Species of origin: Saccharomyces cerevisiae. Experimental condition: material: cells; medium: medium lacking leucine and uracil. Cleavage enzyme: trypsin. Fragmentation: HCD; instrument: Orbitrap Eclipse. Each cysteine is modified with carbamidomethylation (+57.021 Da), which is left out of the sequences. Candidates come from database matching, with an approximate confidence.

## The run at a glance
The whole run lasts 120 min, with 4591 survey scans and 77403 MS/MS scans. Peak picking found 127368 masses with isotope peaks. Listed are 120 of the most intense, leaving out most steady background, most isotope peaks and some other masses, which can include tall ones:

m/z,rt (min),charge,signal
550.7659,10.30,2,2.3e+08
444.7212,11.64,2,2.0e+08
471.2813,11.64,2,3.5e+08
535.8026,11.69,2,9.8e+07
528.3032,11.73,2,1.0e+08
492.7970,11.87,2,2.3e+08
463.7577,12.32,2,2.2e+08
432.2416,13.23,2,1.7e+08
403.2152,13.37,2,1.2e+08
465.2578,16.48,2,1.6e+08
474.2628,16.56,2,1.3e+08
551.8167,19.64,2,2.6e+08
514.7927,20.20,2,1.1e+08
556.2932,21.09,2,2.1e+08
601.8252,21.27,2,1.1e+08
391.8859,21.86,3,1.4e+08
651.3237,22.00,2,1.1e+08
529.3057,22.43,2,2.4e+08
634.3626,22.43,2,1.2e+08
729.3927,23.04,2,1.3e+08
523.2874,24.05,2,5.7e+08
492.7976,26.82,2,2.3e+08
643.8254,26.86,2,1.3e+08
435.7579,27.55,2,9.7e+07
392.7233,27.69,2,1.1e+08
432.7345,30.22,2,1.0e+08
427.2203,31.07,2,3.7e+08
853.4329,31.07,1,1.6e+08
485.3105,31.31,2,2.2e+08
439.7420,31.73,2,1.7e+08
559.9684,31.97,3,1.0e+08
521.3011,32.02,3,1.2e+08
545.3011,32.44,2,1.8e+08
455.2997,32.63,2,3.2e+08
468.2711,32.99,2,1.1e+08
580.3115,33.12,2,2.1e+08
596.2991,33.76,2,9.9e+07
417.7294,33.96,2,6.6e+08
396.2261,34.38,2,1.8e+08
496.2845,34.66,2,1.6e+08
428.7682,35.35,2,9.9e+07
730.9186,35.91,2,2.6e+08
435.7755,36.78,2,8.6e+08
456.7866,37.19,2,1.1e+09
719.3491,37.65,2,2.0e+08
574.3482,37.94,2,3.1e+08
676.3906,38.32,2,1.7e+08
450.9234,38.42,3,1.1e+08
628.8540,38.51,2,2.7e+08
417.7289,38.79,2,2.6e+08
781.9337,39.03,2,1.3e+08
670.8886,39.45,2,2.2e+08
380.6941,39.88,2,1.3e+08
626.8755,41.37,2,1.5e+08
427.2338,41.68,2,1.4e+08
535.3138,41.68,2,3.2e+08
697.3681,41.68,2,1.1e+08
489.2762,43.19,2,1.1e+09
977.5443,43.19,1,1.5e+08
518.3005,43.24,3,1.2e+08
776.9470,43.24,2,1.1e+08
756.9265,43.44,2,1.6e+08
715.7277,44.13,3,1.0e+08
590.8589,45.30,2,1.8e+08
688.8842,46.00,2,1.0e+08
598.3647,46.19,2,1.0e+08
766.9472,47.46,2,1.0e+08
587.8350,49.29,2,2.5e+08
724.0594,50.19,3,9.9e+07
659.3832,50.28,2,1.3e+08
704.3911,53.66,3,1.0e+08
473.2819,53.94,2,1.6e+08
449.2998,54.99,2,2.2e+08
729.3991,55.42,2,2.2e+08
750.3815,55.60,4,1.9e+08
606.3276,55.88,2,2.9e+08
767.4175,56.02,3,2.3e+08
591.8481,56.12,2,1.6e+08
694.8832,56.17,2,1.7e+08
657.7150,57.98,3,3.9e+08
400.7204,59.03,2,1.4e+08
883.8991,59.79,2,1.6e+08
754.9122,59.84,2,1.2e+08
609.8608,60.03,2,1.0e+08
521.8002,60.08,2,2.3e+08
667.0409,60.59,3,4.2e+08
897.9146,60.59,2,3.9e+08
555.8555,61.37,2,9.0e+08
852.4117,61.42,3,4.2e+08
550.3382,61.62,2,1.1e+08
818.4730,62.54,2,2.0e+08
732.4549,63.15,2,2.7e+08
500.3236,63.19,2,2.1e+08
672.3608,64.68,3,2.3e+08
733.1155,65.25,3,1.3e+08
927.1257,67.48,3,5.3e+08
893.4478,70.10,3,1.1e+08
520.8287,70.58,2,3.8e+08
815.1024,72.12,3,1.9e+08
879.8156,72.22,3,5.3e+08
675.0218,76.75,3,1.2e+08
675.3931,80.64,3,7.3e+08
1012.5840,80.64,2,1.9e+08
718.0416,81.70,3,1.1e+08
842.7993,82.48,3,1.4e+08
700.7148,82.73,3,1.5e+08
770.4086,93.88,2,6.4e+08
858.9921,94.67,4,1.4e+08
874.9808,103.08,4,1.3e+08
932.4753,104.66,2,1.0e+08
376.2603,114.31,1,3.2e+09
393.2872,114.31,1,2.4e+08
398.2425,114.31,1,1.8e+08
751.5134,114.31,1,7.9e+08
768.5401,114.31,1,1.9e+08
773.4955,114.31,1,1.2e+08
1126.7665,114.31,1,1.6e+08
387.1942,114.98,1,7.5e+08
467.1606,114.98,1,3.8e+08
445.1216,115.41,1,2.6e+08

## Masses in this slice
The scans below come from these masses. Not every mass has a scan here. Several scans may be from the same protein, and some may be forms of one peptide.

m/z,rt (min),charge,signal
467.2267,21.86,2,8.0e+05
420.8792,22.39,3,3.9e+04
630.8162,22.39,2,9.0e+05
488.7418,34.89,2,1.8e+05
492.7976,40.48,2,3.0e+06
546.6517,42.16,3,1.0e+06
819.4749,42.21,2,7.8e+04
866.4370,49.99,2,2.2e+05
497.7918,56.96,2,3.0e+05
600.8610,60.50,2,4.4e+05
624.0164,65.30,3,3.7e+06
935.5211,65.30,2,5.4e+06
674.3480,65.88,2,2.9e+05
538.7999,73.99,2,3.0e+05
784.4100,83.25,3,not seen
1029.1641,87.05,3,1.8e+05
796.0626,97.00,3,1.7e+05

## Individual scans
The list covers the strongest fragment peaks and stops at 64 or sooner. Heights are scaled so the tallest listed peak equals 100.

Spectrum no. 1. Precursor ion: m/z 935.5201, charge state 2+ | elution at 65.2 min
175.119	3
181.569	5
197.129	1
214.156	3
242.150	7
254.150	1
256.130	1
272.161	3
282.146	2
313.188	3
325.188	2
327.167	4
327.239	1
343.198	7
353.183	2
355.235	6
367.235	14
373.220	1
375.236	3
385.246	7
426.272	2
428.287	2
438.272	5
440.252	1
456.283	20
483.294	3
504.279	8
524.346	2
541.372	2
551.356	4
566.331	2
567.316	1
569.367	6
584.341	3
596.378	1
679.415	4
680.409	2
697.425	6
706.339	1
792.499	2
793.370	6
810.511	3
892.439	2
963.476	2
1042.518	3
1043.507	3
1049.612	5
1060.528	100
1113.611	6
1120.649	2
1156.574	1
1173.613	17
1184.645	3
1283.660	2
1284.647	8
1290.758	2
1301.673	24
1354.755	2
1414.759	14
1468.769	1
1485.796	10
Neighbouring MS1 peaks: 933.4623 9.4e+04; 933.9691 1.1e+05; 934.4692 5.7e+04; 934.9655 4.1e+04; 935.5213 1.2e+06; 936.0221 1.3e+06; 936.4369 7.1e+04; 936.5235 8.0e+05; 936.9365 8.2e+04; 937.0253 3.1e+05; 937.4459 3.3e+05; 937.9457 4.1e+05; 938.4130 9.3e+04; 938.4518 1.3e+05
Ions assigned: 175.12 [y(1)], 375.24 [y(3)], 504.28 [y(4)], 706.34 [y(6)], 793.37 [y(7)], 892.44 [y(8)], 963.48 [y(9)], 1060.53 [y(10)], 1173.61 [y(11)], 1301.67 [y(12)], 1414.76 [y(13)], 1485.80 [y(14)], 385.25 [b(3)], 456.28 [b(4)], 569.37 [b(5)], 697.43 [b(6)], 810.51 [b(7)], 1042.52 [y(10)-H2O], 1043.51 [y(10)-NH3], 1283.66 [y(12)-H2O], 1284.65 [y(12)-NH3], 1468.77 [y(14)-NH3], 197.13 [b(2)-H2O], 367.24 [b(3)-H2O], 438.27 [b(4)-H2O], 551.36 [b(5)-H2O], 679.42 [b(6)-H2O], 792.50 [b(7)-H2O], 428.29 [a(4)], 541.37 [a(5)], 214.16 [internal-K[+42.0106]A-CO], 242.15 [internal-K[+42.0106]A], 254.15 [internal-TK[+42.0106]-H2O], 272.16 [internal-TK[+42.0106]], 313.19 [internal-AIQ], 325.19 [internal-TK[+42.0106]A-H2O], 343.20 [internal-TK[+42.0106]A], 355.24 [internal-K[+42.0106]AI], 426.27 [internal-AIQI], 483.29 [internal-K[+42.0106]AIQ]
Proposed peptide: LTK[+42.0106]AIQIPAVSSDESLR (99%)
Source protein: Cys-Gly metallodipeptidase DUG1 (DUG1, P43616)

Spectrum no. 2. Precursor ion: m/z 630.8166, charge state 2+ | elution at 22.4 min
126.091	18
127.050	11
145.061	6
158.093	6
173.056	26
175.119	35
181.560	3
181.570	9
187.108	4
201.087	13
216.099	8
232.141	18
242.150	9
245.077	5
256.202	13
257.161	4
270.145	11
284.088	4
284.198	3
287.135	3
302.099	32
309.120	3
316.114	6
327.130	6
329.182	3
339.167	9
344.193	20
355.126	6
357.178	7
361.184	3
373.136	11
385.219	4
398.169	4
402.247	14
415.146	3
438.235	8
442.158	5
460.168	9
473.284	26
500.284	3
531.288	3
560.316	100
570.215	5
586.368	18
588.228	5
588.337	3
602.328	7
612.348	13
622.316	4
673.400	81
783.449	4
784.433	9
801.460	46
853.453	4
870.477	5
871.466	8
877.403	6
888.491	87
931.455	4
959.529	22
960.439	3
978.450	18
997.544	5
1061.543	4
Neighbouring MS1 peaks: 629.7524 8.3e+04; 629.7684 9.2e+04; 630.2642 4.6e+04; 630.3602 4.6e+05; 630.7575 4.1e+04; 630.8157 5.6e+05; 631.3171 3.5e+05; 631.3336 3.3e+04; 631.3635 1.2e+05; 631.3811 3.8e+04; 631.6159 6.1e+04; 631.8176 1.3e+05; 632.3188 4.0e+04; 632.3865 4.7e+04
Ions assigned: 175.12 [y(1)], 232.14 [y(2)], 402.25 [y(3)], 473.28 [y(4)], 560.32 [y(5)], 673.40 [y(6)], 801.46 [y(7)], 888.49 [y(8)], 959.53 [y(9)], 173.06 [b(2)], 302.10 [b(3)], 373.14 [b(4)], 460.17 [b(5)], 588.23 [b(6)], 158.09 [y(1)-NH3], 385.22 [y(3)-NH3], 783.45 [y(7)-H2O], 784.43 [y(7)-NH3], 870.48 [y(8)-H2O], 871.47 [y(8)-NH3], 284.09 [b(3)-H2O], 355.13 [b(4)-H2O], 442.16 [b(5)-H2O], 570.22 [b(6)-H2O], 145.06 [a(2)], 201.09 [internal-EA], 216.10 [internal-SQ], 242.15 [internal-QL], 245.08 [internal-DE], 287.14 [internal-ASQ], 316.11 [internal-DEA], 329.18 [internal-SQL], 126.09 [K(ac)-NH3 immonium]
Proposed peptide: GDEASQLSAK[+42.0106]GR (99%)
Source protein: Actin patches distal protein 1 (APD1, P38281)

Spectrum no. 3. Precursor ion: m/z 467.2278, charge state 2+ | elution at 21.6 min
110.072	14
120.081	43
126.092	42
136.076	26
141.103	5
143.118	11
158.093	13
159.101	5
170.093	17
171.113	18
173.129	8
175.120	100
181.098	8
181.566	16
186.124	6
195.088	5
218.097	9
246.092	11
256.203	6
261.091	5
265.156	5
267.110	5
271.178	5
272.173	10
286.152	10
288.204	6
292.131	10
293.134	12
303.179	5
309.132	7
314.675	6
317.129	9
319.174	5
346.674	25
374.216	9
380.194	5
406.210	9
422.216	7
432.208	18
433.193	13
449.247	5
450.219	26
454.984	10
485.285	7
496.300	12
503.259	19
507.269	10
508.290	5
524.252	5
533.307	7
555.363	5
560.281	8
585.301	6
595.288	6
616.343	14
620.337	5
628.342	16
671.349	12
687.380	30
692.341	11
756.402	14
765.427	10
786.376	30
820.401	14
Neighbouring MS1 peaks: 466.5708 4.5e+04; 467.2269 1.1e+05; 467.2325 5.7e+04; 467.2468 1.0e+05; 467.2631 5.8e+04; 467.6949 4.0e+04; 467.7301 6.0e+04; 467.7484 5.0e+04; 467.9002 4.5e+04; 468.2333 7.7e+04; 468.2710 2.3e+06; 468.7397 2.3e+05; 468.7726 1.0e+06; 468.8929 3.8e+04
Ions assigned: 175.12 [y(1)], 319.17 [y(3)], 406.21 [y(4)], 503.26 [y(5)], 560.28 [y(6)], 261.09 [b(2)], 158.09 [y(1)-NH3]
Proposed peptide: MEIGPSSGR (90%)
Source protein: Peroxisomal targeting signal receptor (PEX5, P35056)

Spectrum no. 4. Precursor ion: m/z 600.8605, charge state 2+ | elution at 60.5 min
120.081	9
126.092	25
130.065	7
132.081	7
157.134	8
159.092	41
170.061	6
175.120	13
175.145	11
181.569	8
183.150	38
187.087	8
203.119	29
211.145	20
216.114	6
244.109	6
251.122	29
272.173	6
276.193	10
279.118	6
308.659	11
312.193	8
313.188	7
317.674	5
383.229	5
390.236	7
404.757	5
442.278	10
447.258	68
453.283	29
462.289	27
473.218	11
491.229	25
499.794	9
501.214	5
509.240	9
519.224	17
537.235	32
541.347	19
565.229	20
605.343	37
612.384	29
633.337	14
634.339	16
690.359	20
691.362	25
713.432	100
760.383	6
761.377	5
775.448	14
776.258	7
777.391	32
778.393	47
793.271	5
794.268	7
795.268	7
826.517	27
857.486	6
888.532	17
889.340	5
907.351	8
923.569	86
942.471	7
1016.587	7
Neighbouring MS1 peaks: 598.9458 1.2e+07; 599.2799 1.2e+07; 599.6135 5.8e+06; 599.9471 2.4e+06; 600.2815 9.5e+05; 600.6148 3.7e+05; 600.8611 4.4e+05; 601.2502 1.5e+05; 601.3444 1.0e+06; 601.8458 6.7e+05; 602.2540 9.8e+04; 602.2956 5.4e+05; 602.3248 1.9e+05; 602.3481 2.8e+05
Ions assigned: 175.12 [y(1)], 605.34 [y(5)], 775.45 [y(6)], 888.53 [y(7)], 1016.59 [y(8)], 313.19 [b(3)], 499.79 [y(8)-H2O++], 157.13 [a(2)], 120.08 [F immonium], 126.09 [K(ac)-NH3 immonium]
Proposed peptide: ALQLK[+42.0106]PSFVR (85%)
Source protein: Peroxisomal targeting signal receptor (PEX5, P35056)

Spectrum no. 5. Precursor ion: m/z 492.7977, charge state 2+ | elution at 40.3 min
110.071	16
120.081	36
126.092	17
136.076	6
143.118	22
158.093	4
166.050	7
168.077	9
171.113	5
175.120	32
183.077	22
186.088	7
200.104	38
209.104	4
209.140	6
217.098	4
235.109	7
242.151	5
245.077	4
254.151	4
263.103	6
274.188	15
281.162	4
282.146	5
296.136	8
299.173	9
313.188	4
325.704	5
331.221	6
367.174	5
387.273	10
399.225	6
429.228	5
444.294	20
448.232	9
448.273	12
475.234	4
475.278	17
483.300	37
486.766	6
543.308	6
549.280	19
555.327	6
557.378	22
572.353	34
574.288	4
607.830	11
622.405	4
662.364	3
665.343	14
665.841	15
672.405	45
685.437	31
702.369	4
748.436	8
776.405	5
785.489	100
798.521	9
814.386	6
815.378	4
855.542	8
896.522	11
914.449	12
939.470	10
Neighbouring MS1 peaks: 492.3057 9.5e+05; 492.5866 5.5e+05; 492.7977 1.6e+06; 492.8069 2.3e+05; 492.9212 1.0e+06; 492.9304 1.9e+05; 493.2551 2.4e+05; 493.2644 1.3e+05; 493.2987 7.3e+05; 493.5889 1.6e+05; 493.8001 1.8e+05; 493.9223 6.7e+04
Ions assigned: 175.12 [y(1)], 274.19 [y(2)], 387.27 [y(3)], 557.38 [y(4)], 672.41 [y(5)], 785.49 [y(6)], 200.10 [b(2)], 313.19 [b(3)], 158.09 [y(1)-NH3], 896.52 [y(7)-NH3], 448.27 [y(7)-H2O++], 183.08 [b(2)-NH3], 399.23 [internal-LDK[+42.0106]], 126.09 [K(ac)-NH3 immonium], 143.12 [K(ac) immonium]
Proposed peptide: AQLDK[+42.0106]LVR (99%)
Source protein: NGG1-interacting factor 3 (NIF3, P53081)

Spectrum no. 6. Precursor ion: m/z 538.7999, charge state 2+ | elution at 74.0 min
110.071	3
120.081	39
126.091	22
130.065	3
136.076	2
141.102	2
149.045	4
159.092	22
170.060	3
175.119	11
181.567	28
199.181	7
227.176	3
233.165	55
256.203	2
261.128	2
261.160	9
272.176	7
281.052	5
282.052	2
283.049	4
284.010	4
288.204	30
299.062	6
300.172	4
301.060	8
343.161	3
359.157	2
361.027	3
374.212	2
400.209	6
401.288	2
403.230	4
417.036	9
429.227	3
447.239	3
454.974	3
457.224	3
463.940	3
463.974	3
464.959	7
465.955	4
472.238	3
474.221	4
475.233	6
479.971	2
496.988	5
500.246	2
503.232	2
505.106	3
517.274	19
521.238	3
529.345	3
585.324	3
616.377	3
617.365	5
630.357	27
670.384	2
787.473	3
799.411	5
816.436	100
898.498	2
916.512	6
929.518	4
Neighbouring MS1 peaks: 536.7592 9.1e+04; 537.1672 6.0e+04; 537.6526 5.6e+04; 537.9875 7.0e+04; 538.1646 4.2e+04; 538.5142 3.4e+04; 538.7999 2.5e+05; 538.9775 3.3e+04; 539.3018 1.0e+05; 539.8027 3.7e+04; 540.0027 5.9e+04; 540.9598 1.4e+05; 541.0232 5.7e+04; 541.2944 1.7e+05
Ions assigned: 175.12 [y(1)], 288.20 [y(2)], 403.23 [y(3)], 517.27 [y(4)], 630.36 [y(5)], 816.44 [y(6)], 929.52 [y(7)], 261.16 [b(2)], 447.24 [b(3)], 500.25 [y(4)-NH3], 799.41 [y(6)-NH3], 400.21 [y(6)-NH3++], 429.23 [b(3)-H2O], 233.17 [a(2)], 272.18 [internal-IW-CO], 300.17 [internal-IW], 343.16 [internal-LND], 120.08 [F immonium], 159.09 [W immonium]
Proposed peptide: FIWLNDLR (99%)
Source protein: Actin patches distal protein 1 (APD1, P38281)

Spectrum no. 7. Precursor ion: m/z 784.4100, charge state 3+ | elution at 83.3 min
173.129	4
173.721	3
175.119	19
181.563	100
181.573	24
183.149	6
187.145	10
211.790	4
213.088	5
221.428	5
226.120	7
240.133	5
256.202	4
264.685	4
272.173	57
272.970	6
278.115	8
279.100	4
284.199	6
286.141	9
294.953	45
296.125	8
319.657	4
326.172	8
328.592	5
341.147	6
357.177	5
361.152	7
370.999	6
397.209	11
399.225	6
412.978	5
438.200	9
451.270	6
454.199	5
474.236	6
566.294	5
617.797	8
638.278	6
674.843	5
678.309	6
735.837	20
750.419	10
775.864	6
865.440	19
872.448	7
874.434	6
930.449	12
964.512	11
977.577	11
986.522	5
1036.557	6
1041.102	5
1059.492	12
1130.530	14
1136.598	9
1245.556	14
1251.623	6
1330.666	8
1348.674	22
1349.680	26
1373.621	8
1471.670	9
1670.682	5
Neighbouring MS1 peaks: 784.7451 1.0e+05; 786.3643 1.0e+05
Ions assigned: 175.12 [y(1)], 451.27 [y(3)], 750.42 [y(5)], 865.44 [y(6)], 964.51 [y(7)], 1136.60 [y(9)], 1251.62 [y(10)], 1348.67 [y(11)], 674.84 [y(11)++], 278.12 [b(2)], 617.80 [y(10)-NH3++], 1330.67 [y(11)-H2O], 361.15 [b(3)-H2O], 474.24 [b(4)-H2O], 872.45 [b(7)-H2O], 986.52 [b(8)-NH3], 286.14 [internal-AVD], 326.17 [internal-IPD], 399.23 [internal-LDK[+42.0106]], 1349.68 [y(11) 13C]
Proposed peptide: YNTILDK[+42.0106]IPDTAVDK[+42.0106]ELYR (90%)
Source protein: Syntaxin-8 (SYN8, P31377)

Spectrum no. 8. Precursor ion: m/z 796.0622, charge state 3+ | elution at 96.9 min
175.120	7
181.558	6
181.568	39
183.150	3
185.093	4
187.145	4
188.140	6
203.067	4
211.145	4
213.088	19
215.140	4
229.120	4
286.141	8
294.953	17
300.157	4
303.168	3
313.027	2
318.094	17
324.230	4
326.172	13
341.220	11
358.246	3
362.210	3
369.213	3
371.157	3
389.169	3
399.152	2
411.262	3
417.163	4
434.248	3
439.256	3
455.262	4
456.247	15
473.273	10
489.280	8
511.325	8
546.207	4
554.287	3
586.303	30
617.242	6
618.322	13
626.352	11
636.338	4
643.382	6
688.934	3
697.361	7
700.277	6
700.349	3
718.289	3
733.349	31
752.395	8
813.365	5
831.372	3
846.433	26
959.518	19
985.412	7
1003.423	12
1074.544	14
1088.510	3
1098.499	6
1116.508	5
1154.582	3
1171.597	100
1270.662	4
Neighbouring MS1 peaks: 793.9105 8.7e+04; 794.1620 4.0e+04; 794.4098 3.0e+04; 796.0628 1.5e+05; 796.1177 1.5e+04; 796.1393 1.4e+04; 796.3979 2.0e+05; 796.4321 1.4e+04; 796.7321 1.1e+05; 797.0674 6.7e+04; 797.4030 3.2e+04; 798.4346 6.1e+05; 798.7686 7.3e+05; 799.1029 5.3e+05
Ions assigned: 175.12 [y(1)], 489.28 [y(4)], 618.32 [y(5)], 733.35 [y(6)], 846.43 [y(7)], 959.52 [y(8)], 1074.54 [y(9)], 1171.60 [y(10)], 586.30 [y(10)++], 1270.66 [y(11)], 203.07 [b(2)], 318.09 [b(3)], 417.16 [b(4)], 546.21 [b(5)], 617.24 [b(6)], 718.29 [b(7)], 831.37 [b(8)], 1003.42 [b(10)], 1116.51 [b(11)], 1154.58 [y(10)-NH3], 399.15 [b(4)-H2O], 700.28 [b(7)-H2O], 813.37 [b(8)-H2O], 985.41 [b(10)-H2O], 1098.50 [b(11)-H2O], 389.17 [a(4)], 1088.51 [a(11)], 185.09 [internal-PD-CO], 187.15 [internal-TL-CO], 213.09 [internal-PD], 215.14 [internal-TL], 229.12 [internal-VE], 286.14 [internal-LDG], 300.16 [internal-VEA], 326.17 [internal-PDL], 439.26 [internal-PDLL], 554.29 [internal-PDLLD]
Proposed peptide: SDDVEATLDGLVPDLLDENISR (99%)
Source protein: Actin patches distal protein 1 (APD1, P38281)

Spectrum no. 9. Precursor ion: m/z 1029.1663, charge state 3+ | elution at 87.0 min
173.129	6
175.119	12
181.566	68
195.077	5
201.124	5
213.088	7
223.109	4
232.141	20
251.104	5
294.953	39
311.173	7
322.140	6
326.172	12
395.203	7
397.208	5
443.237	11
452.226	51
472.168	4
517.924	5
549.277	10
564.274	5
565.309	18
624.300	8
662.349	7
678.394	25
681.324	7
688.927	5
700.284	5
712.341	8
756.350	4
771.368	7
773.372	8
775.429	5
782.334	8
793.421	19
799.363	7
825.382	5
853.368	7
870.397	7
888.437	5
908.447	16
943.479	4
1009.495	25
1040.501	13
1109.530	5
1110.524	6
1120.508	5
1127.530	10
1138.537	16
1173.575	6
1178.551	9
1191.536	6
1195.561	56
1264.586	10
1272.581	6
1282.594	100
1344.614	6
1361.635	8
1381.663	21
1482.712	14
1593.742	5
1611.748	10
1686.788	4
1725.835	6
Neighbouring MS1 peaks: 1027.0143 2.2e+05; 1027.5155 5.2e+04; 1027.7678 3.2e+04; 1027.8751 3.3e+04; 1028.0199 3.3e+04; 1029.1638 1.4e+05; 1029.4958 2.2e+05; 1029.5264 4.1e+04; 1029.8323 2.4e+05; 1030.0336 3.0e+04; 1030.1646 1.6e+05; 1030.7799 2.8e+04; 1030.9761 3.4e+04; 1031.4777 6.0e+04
Ions assigned: 175.12 [y(1)], 232.14 [y(2)], 395.20 [y(3)], 452.23 [y(4)], 565.31 [y(5)], 678.39 [y(6)], 793.42 [y(7)], 397.21 [y(7)++], 908.45 [y(8)], 1009.50 [y(9)], 1138.54 [y(10)], 1195.56 [y(11)], 1282.59 [y(12)], 1381.66 [y(13)], 1482.71 [y(14)], 1611.75 [y(15)], 1040.50 [b(10)], 1127.53 [b(11)], 564.27 [b(11)++], 1361.64 [b(13)], 681.32 [b(13)++], 1264.59 [y(12)-H2O], 1593.74 [y(15)-H2O], 1109.53 [b(11)-H2O], 1110.52 [b(11)-NH3], 1272.58 [b(12)-H2O], 1344.61 [b(13)-NH3], 1686.79 [b(16)-H2O], 173.13 [internal-TV-CO], 201.12 [internal-TV], 223.11 [internal-SY-CO], 251.10 [internal-SY], 322.14 [internal-SYA]
Proposed peptide: GLNNGENVAK[+43.0058]SYALETVSGETDDLIGYGR (85%)
Source protein: NGG1-interacting factor 3 (NIF3, P53081)

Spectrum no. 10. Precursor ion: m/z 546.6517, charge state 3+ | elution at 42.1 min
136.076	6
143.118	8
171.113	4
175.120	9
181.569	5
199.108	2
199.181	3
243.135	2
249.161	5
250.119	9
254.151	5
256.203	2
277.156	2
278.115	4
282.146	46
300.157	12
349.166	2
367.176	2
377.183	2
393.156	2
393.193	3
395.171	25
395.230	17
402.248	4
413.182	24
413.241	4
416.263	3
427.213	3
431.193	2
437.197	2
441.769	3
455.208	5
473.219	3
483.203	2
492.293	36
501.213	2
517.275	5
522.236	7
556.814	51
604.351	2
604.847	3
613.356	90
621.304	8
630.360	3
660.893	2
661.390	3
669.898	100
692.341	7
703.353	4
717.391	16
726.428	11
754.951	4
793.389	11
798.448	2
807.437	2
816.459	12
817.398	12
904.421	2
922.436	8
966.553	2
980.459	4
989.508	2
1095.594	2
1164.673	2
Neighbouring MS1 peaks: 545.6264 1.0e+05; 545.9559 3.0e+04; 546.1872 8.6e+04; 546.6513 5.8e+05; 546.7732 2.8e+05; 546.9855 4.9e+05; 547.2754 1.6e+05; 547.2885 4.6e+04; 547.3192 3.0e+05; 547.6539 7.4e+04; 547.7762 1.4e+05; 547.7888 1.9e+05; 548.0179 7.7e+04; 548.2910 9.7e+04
Ions assigned: 175.12 [y(1)], 416.26 [y(4)], 726.43 [y(7)], 441.77 [y(8)++], 492.29 [y(9)++], 556.81 [y(10)++], 613.36 [y(11)++], 669.90 [y(12)++], 754.95 [y(13)++], 300.16 [b(2)], 413.24 [b(3)], 966.55 [y(9)-NH3], 1095.59 [y(10)-NH3], 604.35 [y(11)-H2O++], 604.85 [y(11)-NH3++], 660.89 [y(12)-H2O++], 661.39 [y(12)-NH3++], 282.15 [b(2)-H2O], 395.23 [b(3)-H2O], 243.14 [internal-LE], 143.12 [K(ac) immonium]
Proposed peptide: EK[+42.0106]LLETRPNVAVAR (99%)
Source protein: Actin patches distal protein 1 (APD1, P38281)
Apparently also in the isolation window: GLETAVESMR, charge 2, m/z 546.77; its peaks: 171.11 [b(2)], 393.19 [y(3)], 522.24 [y(4)], 621.30 [y(5)], 692.34 [y(6)], 793.39 [y(7)], 922.44 [y(8)]

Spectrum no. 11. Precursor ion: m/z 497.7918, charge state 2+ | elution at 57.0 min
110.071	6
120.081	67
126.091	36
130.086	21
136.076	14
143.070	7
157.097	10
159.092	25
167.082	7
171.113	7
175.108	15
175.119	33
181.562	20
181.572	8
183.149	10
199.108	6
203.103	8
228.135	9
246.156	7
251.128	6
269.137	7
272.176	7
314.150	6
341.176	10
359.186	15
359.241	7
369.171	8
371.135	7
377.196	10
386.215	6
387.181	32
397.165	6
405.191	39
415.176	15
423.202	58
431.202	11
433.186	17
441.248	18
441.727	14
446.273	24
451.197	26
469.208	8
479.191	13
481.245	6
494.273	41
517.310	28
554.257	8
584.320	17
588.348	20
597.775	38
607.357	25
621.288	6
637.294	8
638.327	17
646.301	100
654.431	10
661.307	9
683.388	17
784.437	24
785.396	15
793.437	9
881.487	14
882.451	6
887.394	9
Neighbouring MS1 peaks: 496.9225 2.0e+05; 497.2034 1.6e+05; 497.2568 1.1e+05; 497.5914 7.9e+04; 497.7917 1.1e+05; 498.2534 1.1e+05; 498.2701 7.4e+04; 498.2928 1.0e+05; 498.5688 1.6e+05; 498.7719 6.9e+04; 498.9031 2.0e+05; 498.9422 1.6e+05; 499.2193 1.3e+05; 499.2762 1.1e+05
Ions assigned: 175.12 [y(1)], 584.32 [y(4)], 683.39 [y(5)], 784.44 [y(6)], 881.49 [y(7)], 441.25 [y(7)++], 183.15 [a(2)], 120.08 [F immonium], 136.08 [Y immonium]
Proposed peptide: IPTVFVYR (99%)
Source protein: ATP-dependent DNA helicase II subunit 2 (YKU80, Q04437)

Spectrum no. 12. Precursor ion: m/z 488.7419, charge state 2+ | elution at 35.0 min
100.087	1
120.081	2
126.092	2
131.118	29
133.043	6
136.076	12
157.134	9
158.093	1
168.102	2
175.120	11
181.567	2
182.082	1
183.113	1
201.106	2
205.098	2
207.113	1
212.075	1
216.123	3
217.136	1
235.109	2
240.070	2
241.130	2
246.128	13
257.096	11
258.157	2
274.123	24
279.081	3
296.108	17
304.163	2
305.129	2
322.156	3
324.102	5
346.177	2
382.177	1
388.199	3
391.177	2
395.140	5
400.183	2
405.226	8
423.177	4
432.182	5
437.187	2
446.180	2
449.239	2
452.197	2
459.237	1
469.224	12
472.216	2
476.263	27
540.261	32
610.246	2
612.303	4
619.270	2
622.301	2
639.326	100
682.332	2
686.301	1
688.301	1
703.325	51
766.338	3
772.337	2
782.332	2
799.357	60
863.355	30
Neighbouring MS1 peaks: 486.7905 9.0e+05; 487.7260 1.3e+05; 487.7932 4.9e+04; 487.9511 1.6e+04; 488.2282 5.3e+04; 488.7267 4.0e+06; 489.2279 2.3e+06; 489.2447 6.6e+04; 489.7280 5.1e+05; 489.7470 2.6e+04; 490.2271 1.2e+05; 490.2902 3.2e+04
Ions assigned: 175.12 [y(1)], 304.16 [y(2)], 619.27 [y(5)], 766.34 [y(6)], 158.09 [y(1)-NH3], 120.08 [F immonium]
Proposed peptide: LPFAEDER (55%)
Source protein: ATP-dependent DNA helicase II subunit 2 (YKU80, Q04437), if the peptide is right

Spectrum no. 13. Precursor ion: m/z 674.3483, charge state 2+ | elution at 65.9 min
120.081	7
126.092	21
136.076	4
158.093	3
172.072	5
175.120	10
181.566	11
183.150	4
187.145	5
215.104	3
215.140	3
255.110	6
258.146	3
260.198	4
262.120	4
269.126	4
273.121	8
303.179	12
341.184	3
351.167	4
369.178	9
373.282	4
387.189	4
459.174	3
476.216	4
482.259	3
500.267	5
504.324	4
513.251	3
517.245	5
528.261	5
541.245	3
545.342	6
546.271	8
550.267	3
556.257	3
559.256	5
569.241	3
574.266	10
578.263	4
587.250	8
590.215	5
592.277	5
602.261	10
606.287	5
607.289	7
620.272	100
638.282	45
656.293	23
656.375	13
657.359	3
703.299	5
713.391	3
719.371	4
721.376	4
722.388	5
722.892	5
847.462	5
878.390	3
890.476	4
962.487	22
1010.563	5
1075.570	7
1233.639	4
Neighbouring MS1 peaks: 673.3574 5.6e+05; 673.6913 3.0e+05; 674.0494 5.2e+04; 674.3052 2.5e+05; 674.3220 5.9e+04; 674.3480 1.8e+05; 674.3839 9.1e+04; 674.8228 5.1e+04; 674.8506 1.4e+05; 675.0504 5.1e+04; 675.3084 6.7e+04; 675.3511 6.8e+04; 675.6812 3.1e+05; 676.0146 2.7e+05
Ions assigned: none
Proposed peptide: not identified

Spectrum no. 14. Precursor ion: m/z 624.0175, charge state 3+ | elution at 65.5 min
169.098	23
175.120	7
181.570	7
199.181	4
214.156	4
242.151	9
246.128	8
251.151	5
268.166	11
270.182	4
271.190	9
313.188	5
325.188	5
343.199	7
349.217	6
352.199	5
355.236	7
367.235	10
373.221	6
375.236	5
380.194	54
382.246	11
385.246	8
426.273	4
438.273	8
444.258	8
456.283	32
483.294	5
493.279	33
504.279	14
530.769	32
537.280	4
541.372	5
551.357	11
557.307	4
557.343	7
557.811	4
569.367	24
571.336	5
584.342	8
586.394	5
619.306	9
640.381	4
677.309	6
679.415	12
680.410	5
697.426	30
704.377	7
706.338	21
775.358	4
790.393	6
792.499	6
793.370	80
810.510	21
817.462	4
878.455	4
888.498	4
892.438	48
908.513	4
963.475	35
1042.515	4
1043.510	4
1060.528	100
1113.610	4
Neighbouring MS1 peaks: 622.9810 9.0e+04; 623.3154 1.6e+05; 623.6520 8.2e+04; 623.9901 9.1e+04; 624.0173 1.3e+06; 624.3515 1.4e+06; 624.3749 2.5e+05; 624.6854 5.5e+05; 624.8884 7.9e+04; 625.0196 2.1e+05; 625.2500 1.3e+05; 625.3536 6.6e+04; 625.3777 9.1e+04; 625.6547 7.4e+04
The same neutral mass as scan 1, in a different charge state and at about the same time. Recurring here: scan 1's y(1), y(3), y(4), y(6), y(7), y(8), y(9) and y(10).
Ions assigned: 175.12 [y(1)], 375.24 [y(3)], 504.28 [y(4)], 619.31 [y(5)], 706.34 [y(6)], 793.37 [y(7)], 892.44 [y(8)], 963.48 [y(9)], 1060.53 [y(10)], 530.77 [y(10)++], 385.25 [b(3)], 456.28 [b(4)], 569.37 [b(5)], 697.43 [b(6)], 349.22 [b(6)++], 810.51 [b(7)], 775.36 [y(7)-H2O], 1042.52 [y(10)-H2O], 1043.51 [y(10)-NH3], 367.24 [b(3)-H2O], 438.27 [b(4)-H2O], 551.36 [b(5)-H2O], 679.42 [b(6)-H2O], 792.50 [b(7)-H2O], 541.37 [a(5)], 169.10 [internal-PA], 214.16 [internal-K[+42.0106]A-CO], 242.15 [internal-K[+42.0106]A], 268.17 [internal-PAV], 313.19 [internal-AIQ], 325.19 [internal-TK[+42.0106]A-H2O], 343.20 [internal-TK[+42.0106]A], 355.24 [internal-K[+42.0106]AI], 426.27 [internal-AIQI], 483.29 [internal-K[+42.0106]AIQ]
Proposed peptide: LTK[+42.0106]AIQIPAVSSDESLR (90%); alternatively [+42.0106]-LTKAIQIPAVSSDESLR (5%)
Source protein: Cys-Gly metallodipeptidase DUG1 (DUG1, P43616)

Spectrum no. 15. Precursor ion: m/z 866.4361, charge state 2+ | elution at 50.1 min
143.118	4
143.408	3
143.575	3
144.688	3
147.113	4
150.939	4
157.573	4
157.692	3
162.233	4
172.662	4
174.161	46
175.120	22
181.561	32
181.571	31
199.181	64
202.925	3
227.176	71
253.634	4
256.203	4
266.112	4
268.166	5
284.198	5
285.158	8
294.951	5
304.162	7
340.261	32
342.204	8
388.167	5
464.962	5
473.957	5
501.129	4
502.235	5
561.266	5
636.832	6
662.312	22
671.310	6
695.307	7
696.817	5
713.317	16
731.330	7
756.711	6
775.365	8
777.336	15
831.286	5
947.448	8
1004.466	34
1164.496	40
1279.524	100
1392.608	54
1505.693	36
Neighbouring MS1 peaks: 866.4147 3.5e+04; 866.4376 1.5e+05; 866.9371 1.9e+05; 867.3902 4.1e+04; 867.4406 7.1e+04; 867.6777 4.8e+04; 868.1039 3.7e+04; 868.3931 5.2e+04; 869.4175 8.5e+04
Ions assigned: 175.12 [y(1)], 304.16 [y(2)], 561.27 [y(4)], 662.31 [y(5)], 777.34 [y(6)], 947.45 [y(7)], 1004.47 [y(8)], 1164.50 [y(9)], 1279.52 [y(10)], 1392.61 [y(11)], 1505.69 [y(12)], 227.18 [b(2)], 340.26 [b(3)], 199.18 [a(2)], 342.20 [internal-LID], 388.17 [internal-CGK[+42.0106]], 502.24 [internal-LIDC], 143.12 [K(ac) immonium]
Proposed peptide: IILIDCGK[+42.0106]DTQEER (99%)
Source protein: ATP-dependent DNA helicase II subunit 2 (YKU80, Q04437)

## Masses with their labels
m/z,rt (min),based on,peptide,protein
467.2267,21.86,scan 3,MEIGPSSGR,PEX5
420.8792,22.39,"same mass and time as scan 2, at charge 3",GDEASQLSAK[+42.0106]GR,APD1
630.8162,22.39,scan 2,GDEASQLSAK[+42.0106]GR,APD1
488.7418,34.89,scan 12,LPFAEDER (uncertain),"YKU80, if the peptide is right"
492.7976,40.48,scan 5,AQLDK[+42.0106]LVR,NIF3
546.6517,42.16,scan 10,EK[+42.0106]LLETRPNVAVAR,APD1
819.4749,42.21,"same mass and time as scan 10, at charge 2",EK[+42.0106]LLETRPNVAVAR,APD1
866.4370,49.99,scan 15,IILIDCGK[+42.0106]DTQEER,YKU80
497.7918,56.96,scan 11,IPTVFVYR,YKU80
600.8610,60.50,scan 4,ALQLK[+42.0106]PSFVR,PEX5
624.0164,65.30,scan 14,LTK[+42.0106]AIQIPAVSSDESLR (site uncertain),DUG1
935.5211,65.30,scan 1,LTK[+42.0106]AIQIPAVSSDESLR,DUG1
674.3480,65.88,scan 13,not assigned,-
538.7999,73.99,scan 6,FIWLNDLR,APD1
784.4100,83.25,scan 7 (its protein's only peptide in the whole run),YNTILDK[+42.0106]IPDTAVDK[+42.0106]ELYR,SYN8 (rests on one peptide)
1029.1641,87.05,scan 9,GLNNGENVAK[+43.0058]SYALETVSGETDDLIGYGR,NIF3
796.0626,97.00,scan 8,SDDVEATLDGLVPDLLDENISR,APD1

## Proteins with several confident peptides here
- Scans 2, 6, 8 and 10: 4 peptides of Actin patches distal protein 1 (APD1, P38281). These scans cover residues 12-23 and 156-199 of its 316 residues.
- Scans 3 and 4: 2 peptides of Peroxisomal targeting signal receptor (PEX5, P35056). These scans cover residues 84-92 and 517-526 of its 612 residues.
- Scans 5 and 9: 2 peptides of NGG1-interacting factor 3 (NIF3, P53081). These scans cover residues 8-15 and 133-161 of its 288 residues.
- Scans 11 and 15: 2 peptides of ATP-dependent DNA helicase II subunit 2 (YKU80, Q04437). These scans cover residues 158-171 and 526-533 of its 629 residues. Scan 12 may belong here too.